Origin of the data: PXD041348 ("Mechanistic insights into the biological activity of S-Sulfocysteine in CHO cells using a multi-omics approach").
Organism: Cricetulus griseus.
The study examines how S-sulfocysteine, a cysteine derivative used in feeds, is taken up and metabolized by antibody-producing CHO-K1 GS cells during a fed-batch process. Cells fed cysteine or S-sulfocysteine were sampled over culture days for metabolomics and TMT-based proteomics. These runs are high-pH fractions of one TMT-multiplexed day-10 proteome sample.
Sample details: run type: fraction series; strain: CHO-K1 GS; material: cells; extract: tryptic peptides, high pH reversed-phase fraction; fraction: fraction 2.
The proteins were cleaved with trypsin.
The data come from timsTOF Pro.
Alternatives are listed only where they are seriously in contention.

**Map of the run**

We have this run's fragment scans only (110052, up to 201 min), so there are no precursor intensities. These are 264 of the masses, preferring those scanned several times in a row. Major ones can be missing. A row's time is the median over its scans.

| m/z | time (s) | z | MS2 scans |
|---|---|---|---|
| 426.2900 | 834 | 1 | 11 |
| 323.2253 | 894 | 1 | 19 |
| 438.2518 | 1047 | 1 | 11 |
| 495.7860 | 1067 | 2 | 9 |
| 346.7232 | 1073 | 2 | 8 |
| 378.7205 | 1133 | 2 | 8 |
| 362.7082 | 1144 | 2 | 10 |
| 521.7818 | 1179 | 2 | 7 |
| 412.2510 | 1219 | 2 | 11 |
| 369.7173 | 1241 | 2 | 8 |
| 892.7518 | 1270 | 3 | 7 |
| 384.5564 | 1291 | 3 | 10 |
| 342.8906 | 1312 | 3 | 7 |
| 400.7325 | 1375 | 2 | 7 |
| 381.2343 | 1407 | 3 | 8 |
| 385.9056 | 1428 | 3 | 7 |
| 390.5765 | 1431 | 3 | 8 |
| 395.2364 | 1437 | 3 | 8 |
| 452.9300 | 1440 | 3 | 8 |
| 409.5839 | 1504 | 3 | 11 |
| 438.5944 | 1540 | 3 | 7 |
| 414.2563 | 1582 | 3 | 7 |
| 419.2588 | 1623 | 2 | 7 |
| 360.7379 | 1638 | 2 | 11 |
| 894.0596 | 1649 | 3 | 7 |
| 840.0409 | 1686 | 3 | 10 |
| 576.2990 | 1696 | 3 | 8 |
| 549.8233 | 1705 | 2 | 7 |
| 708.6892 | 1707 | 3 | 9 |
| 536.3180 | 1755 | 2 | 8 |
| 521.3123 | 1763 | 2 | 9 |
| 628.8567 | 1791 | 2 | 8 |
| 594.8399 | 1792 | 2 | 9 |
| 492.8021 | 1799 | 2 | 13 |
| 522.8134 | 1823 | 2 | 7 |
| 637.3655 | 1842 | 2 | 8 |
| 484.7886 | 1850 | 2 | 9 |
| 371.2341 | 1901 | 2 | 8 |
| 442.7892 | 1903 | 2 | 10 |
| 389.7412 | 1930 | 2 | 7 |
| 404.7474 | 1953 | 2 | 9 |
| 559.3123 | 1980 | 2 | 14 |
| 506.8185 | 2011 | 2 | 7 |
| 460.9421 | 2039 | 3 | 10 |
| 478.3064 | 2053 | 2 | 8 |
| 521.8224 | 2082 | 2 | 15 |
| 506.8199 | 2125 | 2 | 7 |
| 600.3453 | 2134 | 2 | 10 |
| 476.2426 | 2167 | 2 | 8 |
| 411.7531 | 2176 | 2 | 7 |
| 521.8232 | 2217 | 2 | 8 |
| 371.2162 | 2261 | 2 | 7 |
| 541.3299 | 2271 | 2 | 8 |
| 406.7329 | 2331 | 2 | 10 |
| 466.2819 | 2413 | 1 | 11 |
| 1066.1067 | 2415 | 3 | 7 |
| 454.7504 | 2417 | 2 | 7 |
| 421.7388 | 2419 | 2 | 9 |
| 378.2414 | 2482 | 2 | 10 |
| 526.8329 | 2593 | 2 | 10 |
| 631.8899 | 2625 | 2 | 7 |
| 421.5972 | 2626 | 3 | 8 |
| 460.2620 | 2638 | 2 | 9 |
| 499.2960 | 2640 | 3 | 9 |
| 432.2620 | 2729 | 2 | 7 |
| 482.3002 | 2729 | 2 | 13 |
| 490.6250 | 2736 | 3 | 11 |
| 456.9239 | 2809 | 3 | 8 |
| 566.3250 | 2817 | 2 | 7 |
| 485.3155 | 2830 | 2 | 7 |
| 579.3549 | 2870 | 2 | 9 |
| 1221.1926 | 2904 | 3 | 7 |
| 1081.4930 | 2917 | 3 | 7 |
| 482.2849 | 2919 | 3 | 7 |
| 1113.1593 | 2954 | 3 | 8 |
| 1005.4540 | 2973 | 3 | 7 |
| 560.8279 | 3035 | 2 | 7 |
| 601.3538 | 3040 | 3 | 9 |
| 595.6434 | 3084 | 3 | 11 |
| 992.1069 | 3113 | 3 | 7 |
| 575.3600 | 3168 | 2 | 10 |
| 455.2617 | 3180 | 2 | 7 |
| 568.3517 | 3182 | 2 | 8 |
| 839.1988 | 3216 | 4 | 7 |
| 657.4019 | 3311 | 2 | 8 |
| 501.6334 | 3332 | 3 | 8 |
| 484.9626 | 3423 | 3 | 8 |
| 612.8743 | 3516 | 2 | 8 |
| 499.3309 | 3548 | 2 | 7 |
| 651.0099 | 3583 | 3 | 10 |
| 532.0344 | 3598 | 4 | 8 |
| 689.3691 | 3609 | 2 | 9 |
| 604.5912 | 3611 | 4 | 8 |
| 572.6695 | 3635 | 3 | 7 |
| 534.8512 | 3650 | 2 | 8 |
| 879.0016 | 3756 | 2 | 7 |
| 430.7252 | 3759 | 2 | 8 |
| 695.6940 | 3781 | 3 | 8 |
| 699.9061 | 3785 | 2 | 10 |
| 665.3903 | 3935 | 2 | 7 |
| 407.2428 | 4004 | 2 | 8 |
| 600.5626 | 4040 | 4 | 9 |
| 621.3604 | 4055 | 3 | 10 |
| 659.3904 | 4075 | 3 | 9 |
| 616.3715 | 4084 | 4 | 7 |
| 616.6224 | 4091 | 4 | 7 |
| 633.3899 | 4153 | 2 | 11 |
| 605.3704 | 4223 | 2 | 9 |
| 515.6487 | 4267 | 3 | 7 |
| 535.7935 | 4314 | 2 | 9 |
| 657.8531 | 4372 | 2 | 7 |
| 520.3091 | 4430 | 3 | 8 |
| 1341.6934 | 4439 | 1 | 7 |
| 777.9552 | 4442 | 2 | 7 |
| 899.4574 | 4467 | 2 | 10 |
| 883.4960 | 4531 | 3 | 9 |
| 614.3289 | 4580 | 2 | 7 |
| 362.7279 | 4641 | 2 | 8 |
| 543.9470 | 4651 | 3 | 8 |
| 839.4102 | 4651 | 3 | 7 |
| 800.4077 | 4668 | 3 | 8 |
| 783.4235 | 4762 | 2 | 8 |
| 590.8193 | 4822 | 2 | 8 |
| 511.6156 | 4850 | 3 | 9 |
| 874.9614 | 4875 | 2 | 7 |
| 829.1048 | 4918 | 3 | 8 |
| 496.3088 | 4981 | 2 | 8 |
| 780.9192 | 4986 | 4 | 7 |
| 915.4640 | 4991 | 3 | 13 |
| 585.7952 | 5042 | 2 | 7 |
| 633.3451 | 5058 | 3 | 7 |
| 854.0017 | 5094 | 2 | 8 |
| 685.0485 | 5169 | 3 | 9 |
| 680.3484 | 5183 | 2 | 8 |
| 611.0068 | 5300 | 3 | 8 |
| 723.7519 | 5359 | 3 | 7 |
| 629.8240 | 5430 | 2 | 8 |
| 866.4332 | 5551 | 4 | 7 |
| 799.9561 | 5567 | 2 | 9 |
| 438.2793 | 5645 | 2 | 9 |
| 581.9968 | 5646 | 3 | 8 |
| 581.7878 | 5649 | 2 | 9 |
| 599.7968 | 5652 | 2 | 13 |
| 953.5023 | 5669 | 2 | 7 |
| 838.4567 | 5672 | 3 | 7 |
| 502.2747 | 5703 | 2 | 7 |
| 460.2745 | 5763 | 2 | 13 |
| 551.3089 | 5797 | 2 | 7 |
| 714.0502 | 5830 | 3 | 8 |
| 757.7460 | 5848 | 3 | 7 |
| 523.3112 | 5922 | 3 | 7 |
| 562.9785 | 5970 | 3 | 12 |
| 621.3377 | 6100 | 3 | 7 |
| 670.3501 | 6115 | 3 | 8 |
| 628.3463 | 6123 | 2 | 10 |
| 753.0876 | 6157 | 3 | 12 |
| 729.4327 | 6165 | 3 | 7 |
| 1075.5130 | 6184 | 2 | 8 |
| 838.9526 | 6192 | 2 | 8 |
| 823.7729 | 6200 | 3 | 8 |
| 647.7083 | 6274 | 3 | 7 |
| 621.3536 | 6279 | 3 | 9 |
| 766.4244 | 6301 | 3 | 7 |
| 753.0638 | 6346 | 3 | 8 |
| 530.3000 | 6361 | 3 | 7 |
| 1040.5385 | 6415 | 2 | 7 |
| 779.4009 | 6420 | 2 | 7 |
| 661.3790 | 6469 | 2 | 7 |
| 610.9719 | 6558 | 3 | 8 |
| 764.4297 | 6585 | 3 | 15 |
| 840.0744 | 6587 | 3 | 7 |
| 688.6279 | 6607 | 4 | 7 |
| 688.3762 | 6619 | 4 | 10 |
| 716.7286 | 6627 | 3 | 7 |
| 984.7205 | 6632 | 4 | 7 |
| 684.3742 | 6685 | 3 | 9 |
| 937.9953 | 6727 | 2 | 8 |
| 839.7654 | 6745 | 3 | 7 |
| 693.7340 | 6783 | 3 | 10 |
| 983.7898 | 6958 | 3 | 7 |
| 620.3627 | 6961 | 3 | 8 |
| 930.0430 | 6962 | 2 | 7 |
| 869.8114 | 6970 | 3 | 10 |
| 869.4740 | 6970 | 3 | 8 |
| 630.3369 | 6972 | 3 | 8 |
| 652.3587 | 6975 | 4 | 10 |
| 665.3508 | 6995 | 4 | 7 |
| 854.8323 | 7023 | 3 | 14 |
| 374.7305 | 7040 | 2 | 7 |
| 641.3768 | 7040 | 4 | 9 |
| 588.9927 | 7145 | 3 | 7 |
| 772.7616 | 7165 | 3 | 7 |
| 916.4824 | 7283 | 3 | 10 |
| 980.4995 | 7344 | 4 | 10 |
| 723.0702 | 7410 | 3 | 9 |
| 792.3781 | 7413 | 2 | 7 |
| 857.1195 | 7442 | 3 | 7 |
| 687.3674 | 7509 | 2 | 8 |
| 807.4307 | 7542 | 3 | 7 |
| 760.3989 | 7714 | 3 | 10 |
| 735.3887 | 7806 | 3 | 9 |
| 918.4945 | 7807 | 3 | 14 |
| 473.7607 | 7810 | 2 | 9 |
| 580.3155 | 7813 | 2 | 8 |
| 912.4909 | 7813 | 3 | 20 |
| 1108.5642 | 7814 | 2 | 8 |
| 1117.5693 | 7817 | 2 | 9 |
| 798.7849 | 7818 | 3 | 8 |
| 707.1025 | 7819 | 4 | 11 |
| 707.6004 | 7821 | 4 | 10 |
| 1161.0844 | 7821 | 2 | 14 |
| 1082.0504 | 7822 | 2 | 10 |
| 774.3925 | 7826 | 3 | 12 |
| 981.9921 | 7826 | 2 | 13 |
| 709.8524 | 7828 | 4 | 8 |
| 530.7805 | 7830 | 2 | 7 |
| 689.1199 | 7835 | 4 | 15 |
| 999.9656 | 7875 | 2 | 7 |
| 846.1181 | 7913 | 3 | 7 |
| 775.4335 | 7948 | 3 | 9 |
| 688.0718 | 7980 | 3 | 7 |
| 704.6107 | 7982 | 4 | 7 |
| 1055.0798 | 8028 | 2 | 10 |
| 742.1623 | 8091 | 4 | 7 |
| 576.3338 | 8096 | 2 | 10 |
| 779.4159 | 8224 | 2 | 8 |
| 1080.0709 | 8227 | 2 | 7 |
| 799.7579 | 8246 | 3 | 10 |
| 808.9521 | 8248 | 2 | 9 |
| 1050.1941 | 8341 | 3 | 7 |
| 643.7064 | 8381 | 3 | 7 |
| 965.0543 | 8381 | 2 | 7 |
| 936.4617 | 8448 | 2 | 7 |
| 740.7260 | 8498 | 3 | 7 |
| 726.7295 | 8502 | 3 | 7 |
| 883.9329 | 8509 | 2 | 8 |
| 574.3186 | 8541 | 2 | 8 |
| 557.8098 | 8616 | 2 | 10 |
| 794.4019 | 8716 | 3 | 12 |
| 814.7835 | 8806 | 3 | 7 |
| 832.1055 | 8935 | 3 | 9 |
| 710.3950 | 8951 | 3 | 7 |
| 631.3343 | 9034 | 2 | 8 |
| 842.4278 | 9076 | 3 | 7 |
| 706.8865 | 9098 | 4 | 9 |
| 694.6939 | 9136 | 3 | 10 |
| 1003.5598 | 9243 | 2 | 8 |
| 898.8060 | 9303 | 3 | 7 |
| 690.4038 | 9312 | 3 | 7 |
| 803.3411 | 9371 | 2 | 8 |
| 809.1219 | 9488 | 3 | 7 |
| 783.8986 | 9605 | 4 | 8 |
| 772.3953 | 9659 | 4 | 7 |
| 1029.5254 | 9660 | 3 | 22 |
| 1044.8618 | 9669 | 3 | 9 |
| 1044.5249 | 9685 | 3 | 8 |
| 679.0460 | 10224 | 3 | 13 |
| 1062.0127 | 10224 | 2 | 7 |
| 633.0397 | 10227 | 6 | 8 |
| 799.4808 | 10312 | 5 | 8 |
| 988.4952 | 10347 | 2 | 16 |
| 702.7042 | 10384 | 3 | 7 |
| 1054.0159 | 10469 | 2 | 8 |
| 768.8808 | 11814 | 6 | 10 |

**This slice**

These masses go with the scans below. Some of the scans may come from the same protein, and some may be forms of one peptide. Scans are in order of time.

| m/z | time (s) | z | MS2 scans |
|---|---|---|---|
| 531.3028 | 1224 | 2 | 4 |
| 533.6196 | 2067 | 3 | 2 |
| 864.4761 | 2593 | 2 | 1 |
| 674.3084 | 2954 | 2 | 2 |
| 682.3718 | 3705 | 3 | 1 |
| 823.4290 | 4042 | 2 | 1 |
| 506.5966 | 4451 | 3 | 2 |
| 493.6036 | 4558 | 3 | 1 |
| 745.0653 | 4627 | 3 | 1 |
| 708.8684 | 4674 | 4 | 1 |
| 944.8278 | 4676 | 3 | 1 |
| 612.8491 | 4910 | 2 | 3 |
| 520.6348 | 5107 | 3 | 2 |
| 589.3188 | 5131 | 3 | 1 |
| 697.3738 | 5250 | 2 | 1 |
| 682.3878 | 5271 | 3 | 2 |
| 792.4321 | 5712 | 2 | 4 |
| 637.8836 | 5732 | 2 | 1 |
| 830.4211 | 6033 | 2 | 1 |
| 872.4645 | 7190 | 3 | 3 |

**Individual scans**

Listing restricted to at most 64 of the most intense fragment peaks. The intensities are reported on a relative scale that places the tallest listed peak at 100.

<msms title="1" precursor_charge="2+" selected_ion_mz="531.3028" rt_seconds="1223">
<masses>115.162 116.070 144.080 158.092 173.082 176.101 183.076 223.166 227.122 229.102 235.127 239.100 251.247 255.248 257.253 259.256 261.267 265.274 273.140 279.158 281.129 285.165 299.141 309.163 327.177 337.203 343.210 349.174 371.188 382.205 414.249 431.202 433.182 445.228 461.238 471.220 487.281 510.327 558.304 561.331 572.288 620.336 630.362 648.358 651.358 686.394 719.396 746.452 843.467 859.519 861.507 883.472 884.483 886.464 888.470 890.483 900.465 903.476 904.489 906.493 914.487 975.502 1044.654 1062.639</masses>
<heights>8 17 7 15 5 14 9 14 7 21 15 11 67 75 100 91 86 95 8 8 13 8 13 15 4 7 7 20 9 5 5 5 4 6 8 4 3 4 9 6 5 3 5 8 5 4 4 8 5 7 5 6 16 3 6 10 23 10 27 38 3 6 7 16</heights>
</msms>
Peak assignments:
  343.210 y_3+
  414.249 y_4+
  558.304 y_6+
  561.331 b_3+
  648.358 b_4+
  719.396 b_5+
  158.092 y_1-NH3+
  487.281 b_2-NH3+
  630.362 b_4-H2O+
Assignment: (+304.21)-QAGSAAPR
Confidence in the match: 90%
Other contenders: none found

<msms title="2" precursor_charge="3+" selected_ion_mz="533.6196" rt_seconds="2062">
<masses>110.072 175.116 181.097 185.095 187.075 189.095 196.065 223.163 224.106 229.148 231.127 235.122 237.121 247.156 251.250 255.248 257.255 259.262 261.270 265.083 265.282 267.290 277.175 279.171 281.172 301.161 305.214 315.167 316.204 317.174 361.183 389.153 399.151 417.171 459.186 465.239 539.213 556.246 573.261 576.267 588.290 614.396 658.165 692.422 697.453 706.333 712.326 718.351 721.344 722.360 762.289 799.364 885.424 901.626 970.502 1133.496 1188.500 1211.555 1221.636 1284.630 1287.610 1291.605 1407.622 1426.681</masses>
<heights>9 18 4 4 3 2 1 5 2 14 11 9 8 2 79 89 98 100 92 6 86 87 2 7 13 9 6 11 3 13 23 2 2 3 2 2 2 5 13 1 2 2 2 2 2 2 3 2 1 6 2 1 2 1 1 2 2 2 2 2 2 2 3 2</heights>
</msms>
Peak assignments:
  175.116 y_1+
  361.183 y_3+
  181.097 y_3++
  573.261 y_5+
  465.239 b_1+
  459.186 y_4-NH3+
  556.246 y_5-NH3+
  1221.636 b_5-NH3+
  305.214 cleaved tag
Assignment: (+304.21)-C(+57.02)K(+304.21)EPDGER
Confidence in the match: 90%
Other contenders: none found

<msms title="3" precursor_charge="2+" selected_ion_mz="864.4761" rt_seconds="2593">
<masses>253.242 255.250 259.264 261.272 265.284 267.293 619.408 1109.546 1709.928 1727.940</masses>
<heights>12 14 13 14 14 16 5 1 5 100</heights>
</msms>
Peak assignments:
  619.408 y_3+
  1109.546 b_8+
  1727.940 p+
Assignment: (+304.21)-ESSQSSAQPAK(+304.21)
Confidence in the match: 60%
Other contenders: none found

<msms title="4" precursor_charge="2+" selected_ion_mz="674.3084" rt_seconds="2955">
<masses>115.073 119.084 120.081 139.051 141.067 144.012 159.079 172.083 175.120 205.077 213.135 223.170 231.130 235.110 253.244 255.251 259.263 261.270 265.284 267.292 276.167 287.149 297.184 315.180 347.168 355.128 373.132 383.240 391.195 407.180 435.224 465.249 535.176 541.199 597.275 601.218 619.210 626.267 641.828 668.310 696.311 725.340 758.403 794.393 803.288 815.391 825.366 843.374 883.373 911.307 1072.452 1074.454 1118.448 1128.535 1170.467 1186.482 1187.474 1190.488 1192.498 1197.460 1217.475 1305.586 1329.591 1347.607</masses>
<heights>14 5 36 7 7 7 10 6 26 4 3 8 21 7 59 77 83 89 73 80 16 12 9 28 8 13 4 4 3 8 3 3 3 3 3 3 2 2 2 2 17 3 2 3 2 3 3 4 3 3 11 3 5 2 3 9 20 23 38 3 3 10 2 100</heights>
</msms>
Peak assignments:
  175.120 y_1+
  276.167 y_2+
  391.195 y_3+
  883.373 y_7+
  465.249 b_1+
  696.311 b_3+
  843.374 b_4+
  1072.452 b_6+
  825.366 b_4-H2O+
  597.275 a_2+
  668.310 a_3+
  815.391 a_4+
  1347.607 p+
  120.081 imm(F)
Assignment: (+304.21)-C(+57.02)C(+57.02)AFNDTR
Confidence in the match: 90%
Other contenders: none found

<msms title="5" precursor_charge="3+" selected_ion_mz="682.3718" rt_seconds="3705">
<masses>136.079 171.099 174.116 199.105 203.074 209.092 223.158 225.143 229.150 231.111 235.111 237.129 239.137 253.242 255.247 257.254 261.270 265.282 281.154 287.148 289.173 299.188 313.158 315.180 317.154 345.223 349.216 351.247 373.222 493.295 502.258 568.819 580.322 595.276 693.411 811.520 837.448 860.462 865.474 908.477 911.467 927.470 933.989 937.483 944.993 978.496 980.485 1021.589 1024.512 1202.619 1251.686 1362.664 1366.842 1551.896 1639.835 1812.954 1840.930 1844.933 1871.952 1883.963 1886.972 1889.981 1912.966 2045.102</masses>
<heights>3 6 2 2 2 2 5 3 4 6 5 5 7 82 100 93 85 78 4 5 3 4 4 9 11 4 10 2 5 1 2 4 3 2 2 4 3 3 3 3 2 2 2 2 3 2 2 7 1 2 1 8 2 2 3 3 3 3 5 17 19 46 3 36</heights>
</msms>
Peak assignments:
  373.222 y_3+
  502.258 y_4+
  1021.589 y_6+
  568.819 y_7++
  1639.835 y_12+
  493.295 b_2+
  580.322 b_3+
  693.411 b_4+
  1024.512 b_7+
  927.470 b_12-NH3++
  2045.102 p+
Assignment: (+304.21)-TSSLTDDSK(+304.21)EPTR
Confidence in the match: 90%
Other contenders: none found

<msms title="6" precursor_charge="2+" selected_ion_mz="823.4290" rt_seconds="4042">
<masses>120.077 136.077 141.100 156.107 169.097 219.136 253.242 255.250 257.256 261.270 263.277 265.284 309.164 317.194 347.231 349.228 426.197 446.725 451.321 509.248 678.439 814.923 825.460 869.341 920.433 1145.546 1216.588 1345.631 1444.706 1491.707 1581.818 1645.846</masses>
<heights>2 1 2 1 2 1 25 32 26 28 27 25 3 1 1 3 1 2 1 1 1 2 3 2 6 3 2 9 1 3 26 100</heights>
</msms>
Peak assignments:
  451.321 y_1+
  678.439 y_3+
  869.341 b_4+
  814.923 p-NH3++
  1645.846 p+
Assignment: (+304.21)-EC(+57.02)C(+57.02)DVVQK(+304.21)
Confidence in the match: 90%
Other contenders: none found

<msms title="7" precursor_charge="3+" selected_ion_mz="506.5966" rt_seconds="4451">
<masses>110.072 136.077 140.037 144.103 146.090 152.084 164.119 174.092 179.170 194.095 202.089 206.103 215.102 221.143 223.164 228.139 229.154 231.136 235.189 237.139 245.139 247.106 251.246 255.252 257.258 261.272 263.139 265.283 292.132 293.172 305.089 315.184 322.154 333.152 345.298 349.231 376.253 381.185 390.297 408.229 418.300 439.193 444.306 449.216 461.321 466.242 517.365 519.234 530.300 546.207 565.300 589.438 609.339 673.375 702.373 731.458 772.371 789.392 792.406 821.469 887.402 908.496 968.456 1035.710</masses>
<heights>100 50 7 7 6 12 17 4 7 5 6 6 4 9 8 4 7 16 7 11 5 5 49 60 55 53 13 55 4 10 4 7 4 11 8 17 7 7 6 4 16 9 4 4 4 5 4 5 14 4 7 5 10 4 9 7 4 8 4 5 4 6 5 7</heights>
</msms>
Peak assignments: no assignments
Assignment: not identified

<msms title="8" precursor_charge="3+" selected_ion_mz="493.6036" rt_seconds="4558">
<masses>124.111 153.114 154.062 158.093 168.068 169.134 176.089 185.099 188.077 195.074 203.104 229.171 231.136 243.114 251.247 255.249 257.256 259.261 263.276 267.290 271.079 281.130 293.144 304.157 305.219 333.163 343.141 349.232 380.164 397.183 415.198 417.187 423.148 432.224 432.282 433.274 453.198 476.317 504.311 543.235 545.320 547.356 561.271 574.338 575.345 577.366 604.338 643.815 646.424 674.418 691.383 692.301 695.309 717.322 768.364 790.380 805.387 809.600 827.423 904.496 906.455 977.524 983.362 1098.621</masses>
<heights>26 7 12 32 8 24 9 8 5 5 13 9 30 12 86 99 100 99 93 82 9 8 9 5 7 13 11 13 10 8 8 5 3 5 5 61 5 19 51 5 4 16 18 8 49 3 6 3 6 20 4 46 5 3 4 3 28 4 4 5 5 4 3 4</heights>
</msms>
Peak assignments:
  304.157 y_2+
  432.224 y_3+
  561.271 y_4+
  281.130 y_4++
  692.301 y_5+
  805.387 y_6+
  433.274 b_1+
  504.311 b_2+
  575.345 b_3+
  674.418 b_4+
  158.093 y_1-NH3+
  415.198 y_3-NH3+
  476.317 a_2+
  547.356 a_3+
  646.424 a_4+
Assignment: (+304.21)-QAAVLMEQER
Confidence in the match: 99%
Other contenders: none found

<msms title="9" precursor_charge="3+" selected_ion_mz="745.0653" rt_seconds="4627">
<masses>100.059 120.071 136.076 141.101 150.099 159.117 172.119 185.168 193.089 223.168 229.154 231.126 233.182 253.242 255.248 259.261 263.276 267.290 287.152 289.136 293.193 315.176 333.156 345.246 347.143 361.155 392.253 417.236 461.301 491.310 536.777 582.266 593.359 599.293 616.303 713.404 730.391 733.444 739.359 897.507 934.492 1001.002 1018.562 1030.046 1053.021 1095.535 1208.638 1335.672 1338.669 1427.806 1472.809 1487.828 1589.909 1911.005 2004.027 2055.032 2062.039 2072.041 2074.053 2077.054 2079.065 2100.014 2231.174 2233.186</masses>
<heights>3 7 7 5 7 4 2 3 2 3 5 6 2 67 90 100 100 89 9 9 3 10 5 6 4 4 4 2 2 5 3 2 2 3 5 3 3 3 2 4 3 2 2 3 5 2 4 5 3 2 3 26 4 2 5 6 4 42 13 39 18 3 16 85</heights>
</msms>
Peak assignments:
  616.303 y_5+
  1208.638 y_7+
  392.253 b_1+
  491.310 b_2+
  733.444 b_4+
  1030.046 b_12++
  2233.186 p+
  136.076 imm(Y)
Assignment: (+304.21)-SVIEYEC(+57.02)K(+304.21)PNETR
Confidence in the match: 40%
Other contenders: none found

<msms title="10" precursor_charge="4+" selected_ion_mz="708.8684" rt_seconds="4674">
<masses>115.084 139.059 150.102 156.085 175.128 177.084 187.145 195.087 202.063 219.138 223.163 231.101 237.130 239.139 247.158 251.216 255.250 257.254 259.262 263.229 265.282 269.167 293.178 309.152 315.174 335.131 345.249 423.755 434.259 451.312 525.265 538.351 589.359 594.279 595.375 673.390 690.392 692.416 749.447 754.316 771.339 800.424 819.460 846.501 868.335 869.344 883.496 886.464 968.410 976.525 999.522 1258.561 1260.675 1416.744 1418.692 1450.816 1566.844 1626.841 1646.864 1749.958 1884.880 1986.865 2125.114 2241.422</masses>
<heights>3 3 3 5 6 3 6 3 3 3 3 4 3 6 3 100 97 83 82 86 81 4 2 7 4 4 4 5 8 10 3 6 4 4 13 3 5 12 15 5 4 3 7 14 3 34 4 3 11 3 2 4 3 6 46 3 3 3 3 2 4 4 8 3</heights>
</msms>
Peak assignments:
  451.312 y_1+
  538.351 y_2+
  595.375 y_3+
  692.416 y_4+
  749.447 y_5+
  846.501 y_6+
  423.755 y_6++
  819.460 y_10++
  883.496 y_11++
  800.424 y_16+++
  434.259 b_1+
  594.279 b_2+
  754.316 b_3+
  869.344 b_4+
  968.410 b_5+
  1416.744 p++
Assignment: (+304.21)-EC(+57.02)C(+57.02)DVVQK(+304.21)EETPGPGSK(+304.21)
Confidence in the match: 99%
Other contenders: none found

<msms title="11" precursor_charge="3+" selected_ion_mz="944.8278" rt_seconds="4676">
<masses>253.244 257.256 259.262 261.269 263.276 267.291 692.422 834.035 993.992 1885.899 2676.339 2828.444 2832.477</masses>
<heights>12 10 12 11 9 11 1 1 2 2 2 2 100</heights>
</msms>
Peak assignments:
  692.422 y_4+
  1885.899 b_10+
  993.992 b_11++
  2832.477 p+
Assignment: (+304.21)-EC(+57.02)C(+57.02)DVVQK(+304.21)EETPGPGSK(+304.21)
Confidence in the match: 60%
Other contenders: none found

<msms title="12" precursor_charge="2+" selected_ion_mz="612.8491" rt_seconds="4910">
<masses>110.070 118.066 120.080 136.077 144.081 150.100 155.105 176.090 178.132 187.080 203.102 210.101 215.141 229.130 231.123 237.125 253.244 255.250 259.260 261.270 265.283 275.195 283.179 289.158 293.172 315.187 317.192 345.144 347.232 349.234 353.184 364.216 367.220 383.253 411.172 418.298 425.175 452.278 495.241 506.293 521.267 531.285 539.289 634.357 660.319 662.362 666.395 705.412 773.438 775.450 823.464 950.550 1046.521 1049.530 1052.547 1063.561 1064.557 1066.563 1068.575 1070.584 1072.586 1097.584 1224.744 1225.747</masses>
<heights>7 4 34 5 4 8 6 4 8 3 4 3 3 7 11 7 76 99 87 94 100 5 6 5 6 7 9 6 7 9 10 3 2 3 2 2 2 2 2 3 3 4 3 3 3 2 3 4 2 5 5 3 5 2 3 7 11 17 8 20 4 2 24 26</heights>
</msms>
Peak assignments:
  531.285 y_4+
  660.319 y_5+
  452.278 b_1+
  823.464 b_4+
  120.080 imm(F)
Assignment: (+304.21)-FIEEQVR
Confidence in the match: 90%
Other contenders: none found

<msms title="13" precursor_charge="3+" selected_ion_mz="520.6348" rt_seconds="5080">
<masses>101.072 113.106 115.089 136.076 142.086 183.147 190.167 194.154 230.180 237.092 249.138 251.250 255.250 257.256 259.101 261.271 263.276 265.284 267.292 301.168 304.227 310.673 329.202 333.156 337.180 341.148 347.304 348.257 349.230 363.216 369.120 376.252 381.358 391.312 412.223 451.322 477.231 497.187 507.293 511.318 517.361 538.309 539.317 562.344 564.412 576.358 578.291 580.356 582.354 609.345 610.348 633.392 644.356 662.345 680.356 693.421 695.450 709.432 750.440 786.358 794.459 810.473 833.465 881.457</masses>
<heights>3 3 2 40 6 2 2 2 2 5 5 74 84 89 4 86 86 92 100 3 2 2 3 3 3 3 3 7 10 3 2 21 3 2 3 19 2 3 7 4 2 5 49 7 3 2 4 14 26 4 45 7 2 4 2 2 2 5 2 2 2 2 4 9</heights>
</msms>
Peak assignments:
  451.322 y_1+
  580.356 y_2+
  794.459 y_4+
  376.252 b_1+
  539.317 b_2+
  610.348 b_3+
  709.432 b_4+
  881.457 b_6+
  562.344 y_2-H2O+
  833.465 y_5-H2O+
  348.257 a_1+
  511.318 a_2+
  582.354 a_3+
  136.076 imm(Y)
Assignment: (+304.21)-AYAVGDVEK(+304.21)
Confidence in the match: 99%
Other contenders: none found

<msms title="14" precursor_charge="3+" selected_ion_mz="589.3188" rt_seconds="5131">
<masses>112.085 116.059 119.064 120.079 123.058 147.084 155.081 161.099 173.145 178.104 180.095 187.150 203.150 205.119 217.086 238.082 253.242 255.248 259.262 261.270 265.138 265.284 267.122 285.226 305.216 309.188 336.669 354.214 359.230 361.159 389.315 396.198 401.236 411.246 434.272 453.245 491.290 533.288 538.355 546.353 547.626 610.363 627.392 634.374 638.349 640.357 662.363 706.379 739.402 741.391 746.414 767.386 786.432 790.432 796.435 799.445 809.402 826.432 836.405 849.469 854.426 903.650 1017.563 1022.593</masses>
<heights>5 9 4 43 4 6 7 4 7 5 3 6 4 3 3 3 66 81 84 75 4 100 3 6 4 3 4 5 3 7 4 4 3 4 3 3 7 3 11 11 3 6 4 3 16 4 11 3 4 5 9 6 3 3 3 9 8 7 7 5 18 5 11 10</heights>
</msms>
Peak assignments:
  538.355 y_2+
  799.445 y_5+
  638.349 b_3+
  767.386 b_4+
  854.426 b_5+
  491.290 y_7-H2O++
  836.405 b_5-H2O+
  610.363 a_3+
  739.402 a_4+
  826.432 a_5+
  120.079 imm(F)
  305.216 cleaved tag
Assignment: (+304.21)-EGFESISSSSK(+304.21)
Confidence in the match: 98%
Other contenders: none found

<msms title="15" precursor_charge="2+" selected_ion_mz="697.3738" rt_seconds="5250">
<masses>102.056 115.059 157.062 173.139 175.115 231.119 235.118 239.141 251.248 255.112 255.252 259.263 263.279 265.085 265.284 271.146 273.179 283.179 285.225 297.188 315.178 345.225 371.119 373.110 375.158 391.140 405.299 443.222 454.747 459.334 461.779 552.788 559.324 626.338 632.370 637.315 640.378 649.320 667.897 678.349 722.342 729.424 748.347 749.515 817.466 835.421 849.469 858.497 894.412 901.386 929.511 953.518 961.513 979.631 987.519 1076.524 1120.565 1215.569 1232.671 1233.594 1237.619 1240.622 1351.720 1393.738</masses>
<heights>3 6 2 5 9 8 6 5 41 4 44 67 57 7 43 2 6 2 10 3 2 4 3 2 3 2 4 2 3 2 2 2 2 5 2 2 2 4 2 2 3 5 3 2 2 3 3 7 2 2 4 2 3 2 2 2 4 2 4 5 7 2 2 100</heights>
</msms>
Peak assignments:
  345.225 y_3+
  559.324 y_5+
  729.424 y_7+
  929.511 y_9+
  722.342 b_4+
  835.421 b_5+
  1120.565 b_8+
  443.222 y_4-NH3+
  1393.738 p+
  102.056 imm(E)
Assignment: (+304.21)-C(+57.02)AEGLVDAVR
Confidence in the match: 90%
Other contenders: none found

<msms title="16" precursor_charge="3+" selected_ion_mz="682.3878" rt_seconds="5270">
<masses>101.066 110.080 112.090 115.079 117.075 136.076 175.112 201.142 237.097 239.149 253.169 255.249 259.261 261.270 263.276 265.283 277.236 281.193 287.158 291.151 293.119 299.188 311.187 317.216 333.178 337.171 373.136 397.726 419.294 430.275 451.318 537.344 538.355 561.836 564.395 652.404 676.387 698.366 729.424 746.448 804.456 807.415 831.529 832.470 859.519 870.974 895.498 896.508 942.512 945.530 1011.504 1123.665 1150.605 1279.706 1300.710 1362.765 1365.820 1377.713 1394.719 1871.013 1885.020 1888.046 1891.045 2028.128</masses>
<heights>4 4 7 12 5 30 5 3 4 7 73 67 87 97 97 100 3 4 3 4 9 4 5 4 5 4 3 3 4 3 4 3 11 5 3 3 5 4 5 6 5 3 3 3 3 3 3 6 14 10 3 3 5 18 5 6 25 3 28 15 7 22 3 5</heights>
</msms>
Peak assignments:
  451.318 y_1+
  538.355 y_2+
  895.498 y_5+
  746.448 b_4+
  859.519 b_5+
  430.275 b_5++
  1279.706 b_8+
  1394.719 b_9+
  317.216 y_3-H2O++
  729.424 b_4-NH3+
  1377.713 b_9-NH3+
  676.387 p-H2O+++
  136.076 imm(Y)
Assignment: (+304.21)-RVEGIQYEDISK(+304.21)
Confidence in the match: 90%
Other contenders: none found

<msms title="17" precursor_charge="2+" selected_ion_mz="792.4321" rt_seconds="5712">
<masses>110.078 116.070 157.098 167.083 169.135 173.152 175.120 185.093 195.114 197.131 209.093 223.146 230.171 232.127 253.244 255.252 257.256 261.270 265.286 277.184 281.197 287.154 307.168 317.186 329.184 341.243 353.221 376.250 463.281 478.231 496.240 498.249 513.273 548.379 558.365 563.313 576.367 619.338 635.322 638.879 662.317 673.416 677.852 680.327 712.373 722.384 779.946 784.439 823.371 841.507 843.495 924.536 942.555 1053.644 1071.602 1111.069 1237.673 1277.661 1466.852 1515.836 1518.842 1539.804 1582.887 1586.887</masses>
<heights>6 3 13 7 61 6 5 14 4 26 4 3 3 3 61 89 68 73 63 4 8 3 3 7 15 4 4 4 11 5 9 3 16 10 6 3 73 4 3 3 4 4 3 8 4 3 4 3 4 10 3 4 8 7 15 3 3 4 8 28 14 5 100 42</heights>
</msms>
Peak assignments:
  232.127 y_2+
  329.184 y_3+
  513.273 y_5+
  376.250 b_1+
  463.281 b_2+
  576.367 b_3+
  673.416 b_4+
  841.507 b_6+
  942.555 b_7+
  1071.602 b_8+
  496.240 y_5-NH3+
  558.365 b_3-H2O+
  924.536 b_7-H2O+
  1237.673 b_10-H2O+
  548.379 a_3+
Assignment: (+304.21)-ASLPPATEPSPVN
Confidence in the match: 99%
Other contenders: none found

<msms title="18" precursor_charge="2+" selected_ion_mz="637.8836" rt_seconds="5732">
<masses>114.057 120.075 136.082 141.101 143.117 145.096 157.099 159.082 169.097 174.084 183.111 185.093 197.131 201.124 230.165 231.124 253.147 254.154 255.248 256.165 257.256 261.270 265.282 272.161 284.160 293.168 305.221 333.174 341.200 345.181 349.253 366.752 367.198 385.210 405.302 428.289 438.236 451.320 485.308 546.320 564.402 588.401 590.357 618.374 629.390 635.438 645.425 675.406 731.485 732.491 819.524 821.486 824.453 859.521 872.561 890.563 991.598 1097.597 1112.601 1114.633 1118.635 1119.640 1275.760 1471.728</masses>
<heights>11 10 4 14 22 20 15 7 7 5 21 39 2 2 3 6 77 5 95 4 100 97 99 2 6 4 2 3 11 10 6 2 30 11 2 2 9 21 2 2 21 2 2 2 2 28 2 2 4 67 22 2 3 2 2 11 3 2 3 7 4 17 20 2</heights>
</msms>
Peak assignments:
  451.320 y_1+
  564.402 y_2+
  635.438 y_3+
  732.491 y_4+
  819.524 y_5+
  890.563 y_6+
  991.598 y_7+
  114.057 b_1+
  185.093 b_2+
  284.160 b_3+
  385.210 b_4+
  824.453 b_9+
  872.561 y_6-H2O+
  367.198 b_4-H2O+
  438.236 b_5-H2O+
  157.099 a_2+
  256.165 a_3+
  272.161 int(AVT)
Assignment: (+42.01)-AAVTASPALK(+304.21)
Confidence in the match: 99%
Other contenders: none found

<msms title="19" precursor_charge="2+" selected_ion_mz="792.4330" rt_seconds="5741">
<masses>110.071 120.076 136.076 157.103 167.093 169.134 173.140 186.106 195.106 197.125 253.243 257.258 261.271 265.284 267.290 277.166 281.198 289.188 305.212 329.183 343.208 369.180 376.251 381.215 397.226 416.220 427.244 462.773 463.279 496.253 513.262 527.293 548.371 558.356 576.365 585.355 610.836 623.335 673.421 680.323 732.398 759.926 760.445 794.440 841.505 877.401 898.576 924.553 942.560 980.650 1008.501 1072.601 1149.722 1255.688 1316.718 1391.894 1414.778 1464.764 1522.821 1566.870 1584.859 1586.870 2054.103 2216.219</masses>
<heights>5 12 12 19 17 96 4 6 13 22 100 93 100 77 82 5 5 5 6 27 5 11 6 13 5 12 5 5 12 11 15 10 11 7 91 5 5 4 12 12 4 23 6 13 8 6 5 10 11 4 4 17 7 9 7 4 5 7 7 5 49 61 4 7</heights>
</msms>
The same precursor as scan 17 and at about the same time. Recurring here: scan 17's b_1+, b_2+, b_3+, b_4+, b_6+, b_7+, y_3+ and y_5+.
Peak assignments:
  329.183 y_3+
  416.220 y_4+
  513.262 y_5+
  1008.501 y_10+
  376.251 b_1+
  463.279 b_2+
  576.365 b_3+
  673.421 b_4+
  841.505 b_6+
  942.560 b_7+
  1255.688 b_10+
  558.356 b_3-H2O+
  924.553 b_7-H2O+
  548.371 a_3+
  305.212 cleaved tag
Assignment: (+304.21)-ASLPPATEPSPVN
Confidence in the match: 99%
Other contenders: none found

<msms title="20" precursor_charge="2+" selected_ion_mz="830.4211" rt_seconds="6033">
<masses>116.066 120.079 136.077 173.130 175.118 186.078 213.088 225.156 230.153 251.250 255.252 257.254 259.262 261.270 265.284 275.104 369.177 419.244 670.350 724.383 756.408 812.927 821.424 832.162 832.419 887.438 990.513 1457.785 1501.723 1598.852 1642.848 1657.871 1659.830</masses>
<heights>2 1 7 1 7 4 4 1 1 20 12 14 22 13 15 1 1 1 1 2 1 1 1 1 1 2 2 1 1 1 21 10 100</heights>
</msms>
Peak assignments:
  175.118 y_1+
  419.244 y_3+
  990.513 y_9+
  670.350 b_3+
  821.424 p-H2O++
  1659.830 p+
  136.077 imm(Y)
Assignment: (+304.21)-YSDAGTVQDMLR
Confidence in the match: 90%
Other contenders: none found

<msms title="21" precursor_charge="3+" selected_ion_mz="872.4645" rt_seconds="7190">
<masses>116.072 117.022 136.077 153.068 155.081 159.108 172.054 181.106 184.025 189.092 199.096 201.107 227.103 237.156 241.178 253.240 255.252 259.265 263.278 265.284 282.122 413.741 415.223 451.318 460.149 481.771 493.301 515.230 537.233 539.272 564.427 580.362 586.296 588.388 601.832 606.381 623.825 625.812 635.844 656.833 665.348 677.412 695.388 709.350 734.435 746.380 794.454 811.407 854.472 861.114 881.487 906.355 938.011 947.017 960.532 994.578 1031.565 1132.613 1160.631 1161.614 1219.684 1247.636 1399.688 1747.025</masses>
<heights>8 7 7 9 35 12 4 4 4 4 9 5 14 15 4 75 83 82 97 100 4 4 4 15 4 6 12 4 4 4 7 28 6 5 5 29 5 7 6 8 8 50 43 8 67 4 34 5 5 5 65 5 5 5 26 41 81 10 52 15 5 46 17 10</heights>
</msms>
Peak assignments:
  451.318 y_1+
  580.362 y_2+
  695.388 y_3+
  794.454 y_4+
  881.487 y_5+
  994.578 y_6+
  493.301 b_2+
  606.381 b_3+
  677.412 b_4+
  734.435 b_5+
  960.532 b_7+
  1031.565 b_8+
  1247.636 b_10+
  155.081 int(GP)
  227.103 int(PE)
Assignment: (+304.21)-STIAGPEAESTC(+57.02)ILSVDEK(+304.21)
Confidence in the match: 99%
Other contenders: none found

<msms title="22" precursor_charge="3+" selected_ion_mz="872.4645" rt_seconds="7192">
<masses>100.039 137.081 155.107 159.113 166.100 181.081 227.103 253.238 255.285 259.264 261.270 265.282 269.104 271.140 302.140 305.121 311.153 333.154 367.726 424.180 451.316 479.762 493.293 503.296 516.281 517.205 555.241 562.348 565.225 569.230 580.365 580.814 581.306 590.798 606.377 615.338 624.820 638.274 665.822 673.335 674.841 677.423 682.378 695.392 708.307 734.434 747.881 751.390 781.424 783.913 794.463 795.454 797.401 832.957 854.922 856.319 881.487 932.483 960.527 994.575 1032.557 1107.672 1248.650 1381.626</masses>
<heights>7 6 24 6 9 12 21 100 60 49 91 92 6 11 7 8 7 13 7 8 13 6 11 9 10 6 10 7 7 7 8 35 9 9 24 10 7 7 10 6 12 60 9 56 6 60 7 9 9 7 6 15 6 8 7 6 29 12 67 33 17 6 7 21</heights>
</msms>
The same precursor as scan 21 and at about the same time. Recurring here: scan 21's b_5+, b_7+, y_1+, y_2+, y_3+, y_4+, y_5+ and y_6+.
Peak assignments:
  451.316 y_1+
  580.365 y_2+
  695.392 y_3+
  794.463 y_4+
  881.487 y_5+
  994.575 y_6+
  1107.672 y_7+
  493.293 b_2+
  606.377 b_3+
  677.423 b_4+
  734.434 b_5+
  960.527 b_7+
  562.348 y_2-H2O+
  783.913 y_11-H2O++
  932.483 y_14-H2O++
Assignment: (+304.21)-STIAGPEAESTC(+57.02)ILSVDEK(+304.21)
Confidence in the match: 99%
Other contenders: none found

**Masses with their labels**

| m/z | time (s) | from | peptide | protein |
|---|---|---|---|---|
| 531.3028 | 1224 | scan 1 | (+304.21)-QAGSAAPR | Cog1 |
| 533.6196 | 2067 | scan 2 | (+304.21)-C(+57.02)K(+304.21)EPDGER | Cnrip1 |
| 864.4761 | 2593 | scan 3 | (+304.21)-ESSQSSAQPAK(+304.21) (uncertain) | Kin, if the peptide is right |
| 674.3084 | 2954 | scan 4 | (+304.21)-C(+57.02)C(+57.02)AFNDTR | Cell division cycle protein 23 homolog (A0A8C2MG62) |
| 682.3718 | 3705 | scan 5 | (+304.21)-TSSLTDDSK(+304.21)EPTR | Pak1ip1 |
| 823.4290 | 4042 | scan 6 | (+304.21)-EC(+57.02)C(+57.02)DVVQK(+304.21) | Pak1ip1 |
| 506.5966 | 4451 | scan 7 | not assigned | - |
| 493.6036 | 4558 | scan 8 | (+304.21)-QAAVLMEQER | Splicing factor 3B subunit 2 (G3I2F2) |
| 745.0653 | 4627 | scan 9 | (+304.21)-SVIEYEC(+57.02)K(+304.21)PNETR (only a guess) | Cnrip1, if the peptide is right |
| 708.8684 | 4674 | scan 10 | (+304.21)-EC(+57.02)C(+57.02)DVVQK(+304.21)EETPGPGSK(+304.21) | Pak1ip1 |
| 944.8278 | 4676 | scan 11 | (+304.21)-EC(+57.02)C(+57.02)DVVQK(+304.21)EETPGPGSK(+304.21) (uncertain) | Pak1ip1, if the peptide is right |
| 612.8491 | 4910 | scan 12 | (+304.21)-FIEEQVR | Kin |
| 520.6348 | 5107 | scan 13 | (+304.21)-AYAVGDVEK(+304.21) | Cell division cycle protein 23 homolog (A0A8C2MG62) |
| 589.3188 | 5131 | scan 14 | (+304.21)-EGFESISSSSK(+304.21) | Cog1 |
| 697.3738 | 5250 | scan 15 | (+304.21)-C(+57.02)AEGLVDAVR | Cog1 |
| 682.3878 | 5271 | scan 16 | (+304.21)-RVEGIQYEDISK(+304.21) | Kin |
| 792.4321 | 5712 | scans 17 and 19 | (+304.21)-ASLPPATEPSPVN | Pak1ip1 |
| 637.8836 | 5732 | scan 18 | (+42.01)-AAVTASPALK(+304.21) | Cog1 |
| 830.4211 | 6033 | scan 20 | (+304.21)-YSDAGTVQDMLR | Cog1 |
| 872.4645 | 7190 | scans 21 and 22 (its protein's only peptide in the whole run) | (+304.21)-STIAGPEAESTC(+57.02)ILSVDEK(+304.21) | Cwf19l2 (rests on one peptide) |

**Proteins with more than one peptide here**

- Scans 1, 14, 15, 18 and 20: 5 peptides of Conserved oligomeric Golgi complex subunit 1 (Cog1, A0A8C2MH76). These scans cover residues 2-11, 72-81, 92-99, 431-441 and 558-569 of its 979 residues.
- Scans 4 and 13: 2 peptides of Cell division cycle protein 23 homolog (A0A8C2MG62). These scans cover residues 477-485 and 554-561 of its 615 residues.
- Scans 5, 6, 10, 17 and 19: 4 peptides of p21-activated protein kinase-interacting protein 1 (Pak1ip1, G3HST8). These scans cover residues 311-323 and 333-362 of its 385 residues. Scan 11 may belong here too.
- Scans 12 and 16: 2 peptides of DNA/RNA-binding protein KIN17 (Kin, G3GR62). These scans cover residues 172-178 and 379-390 of its 392 residues. Scan 3 may belong here too.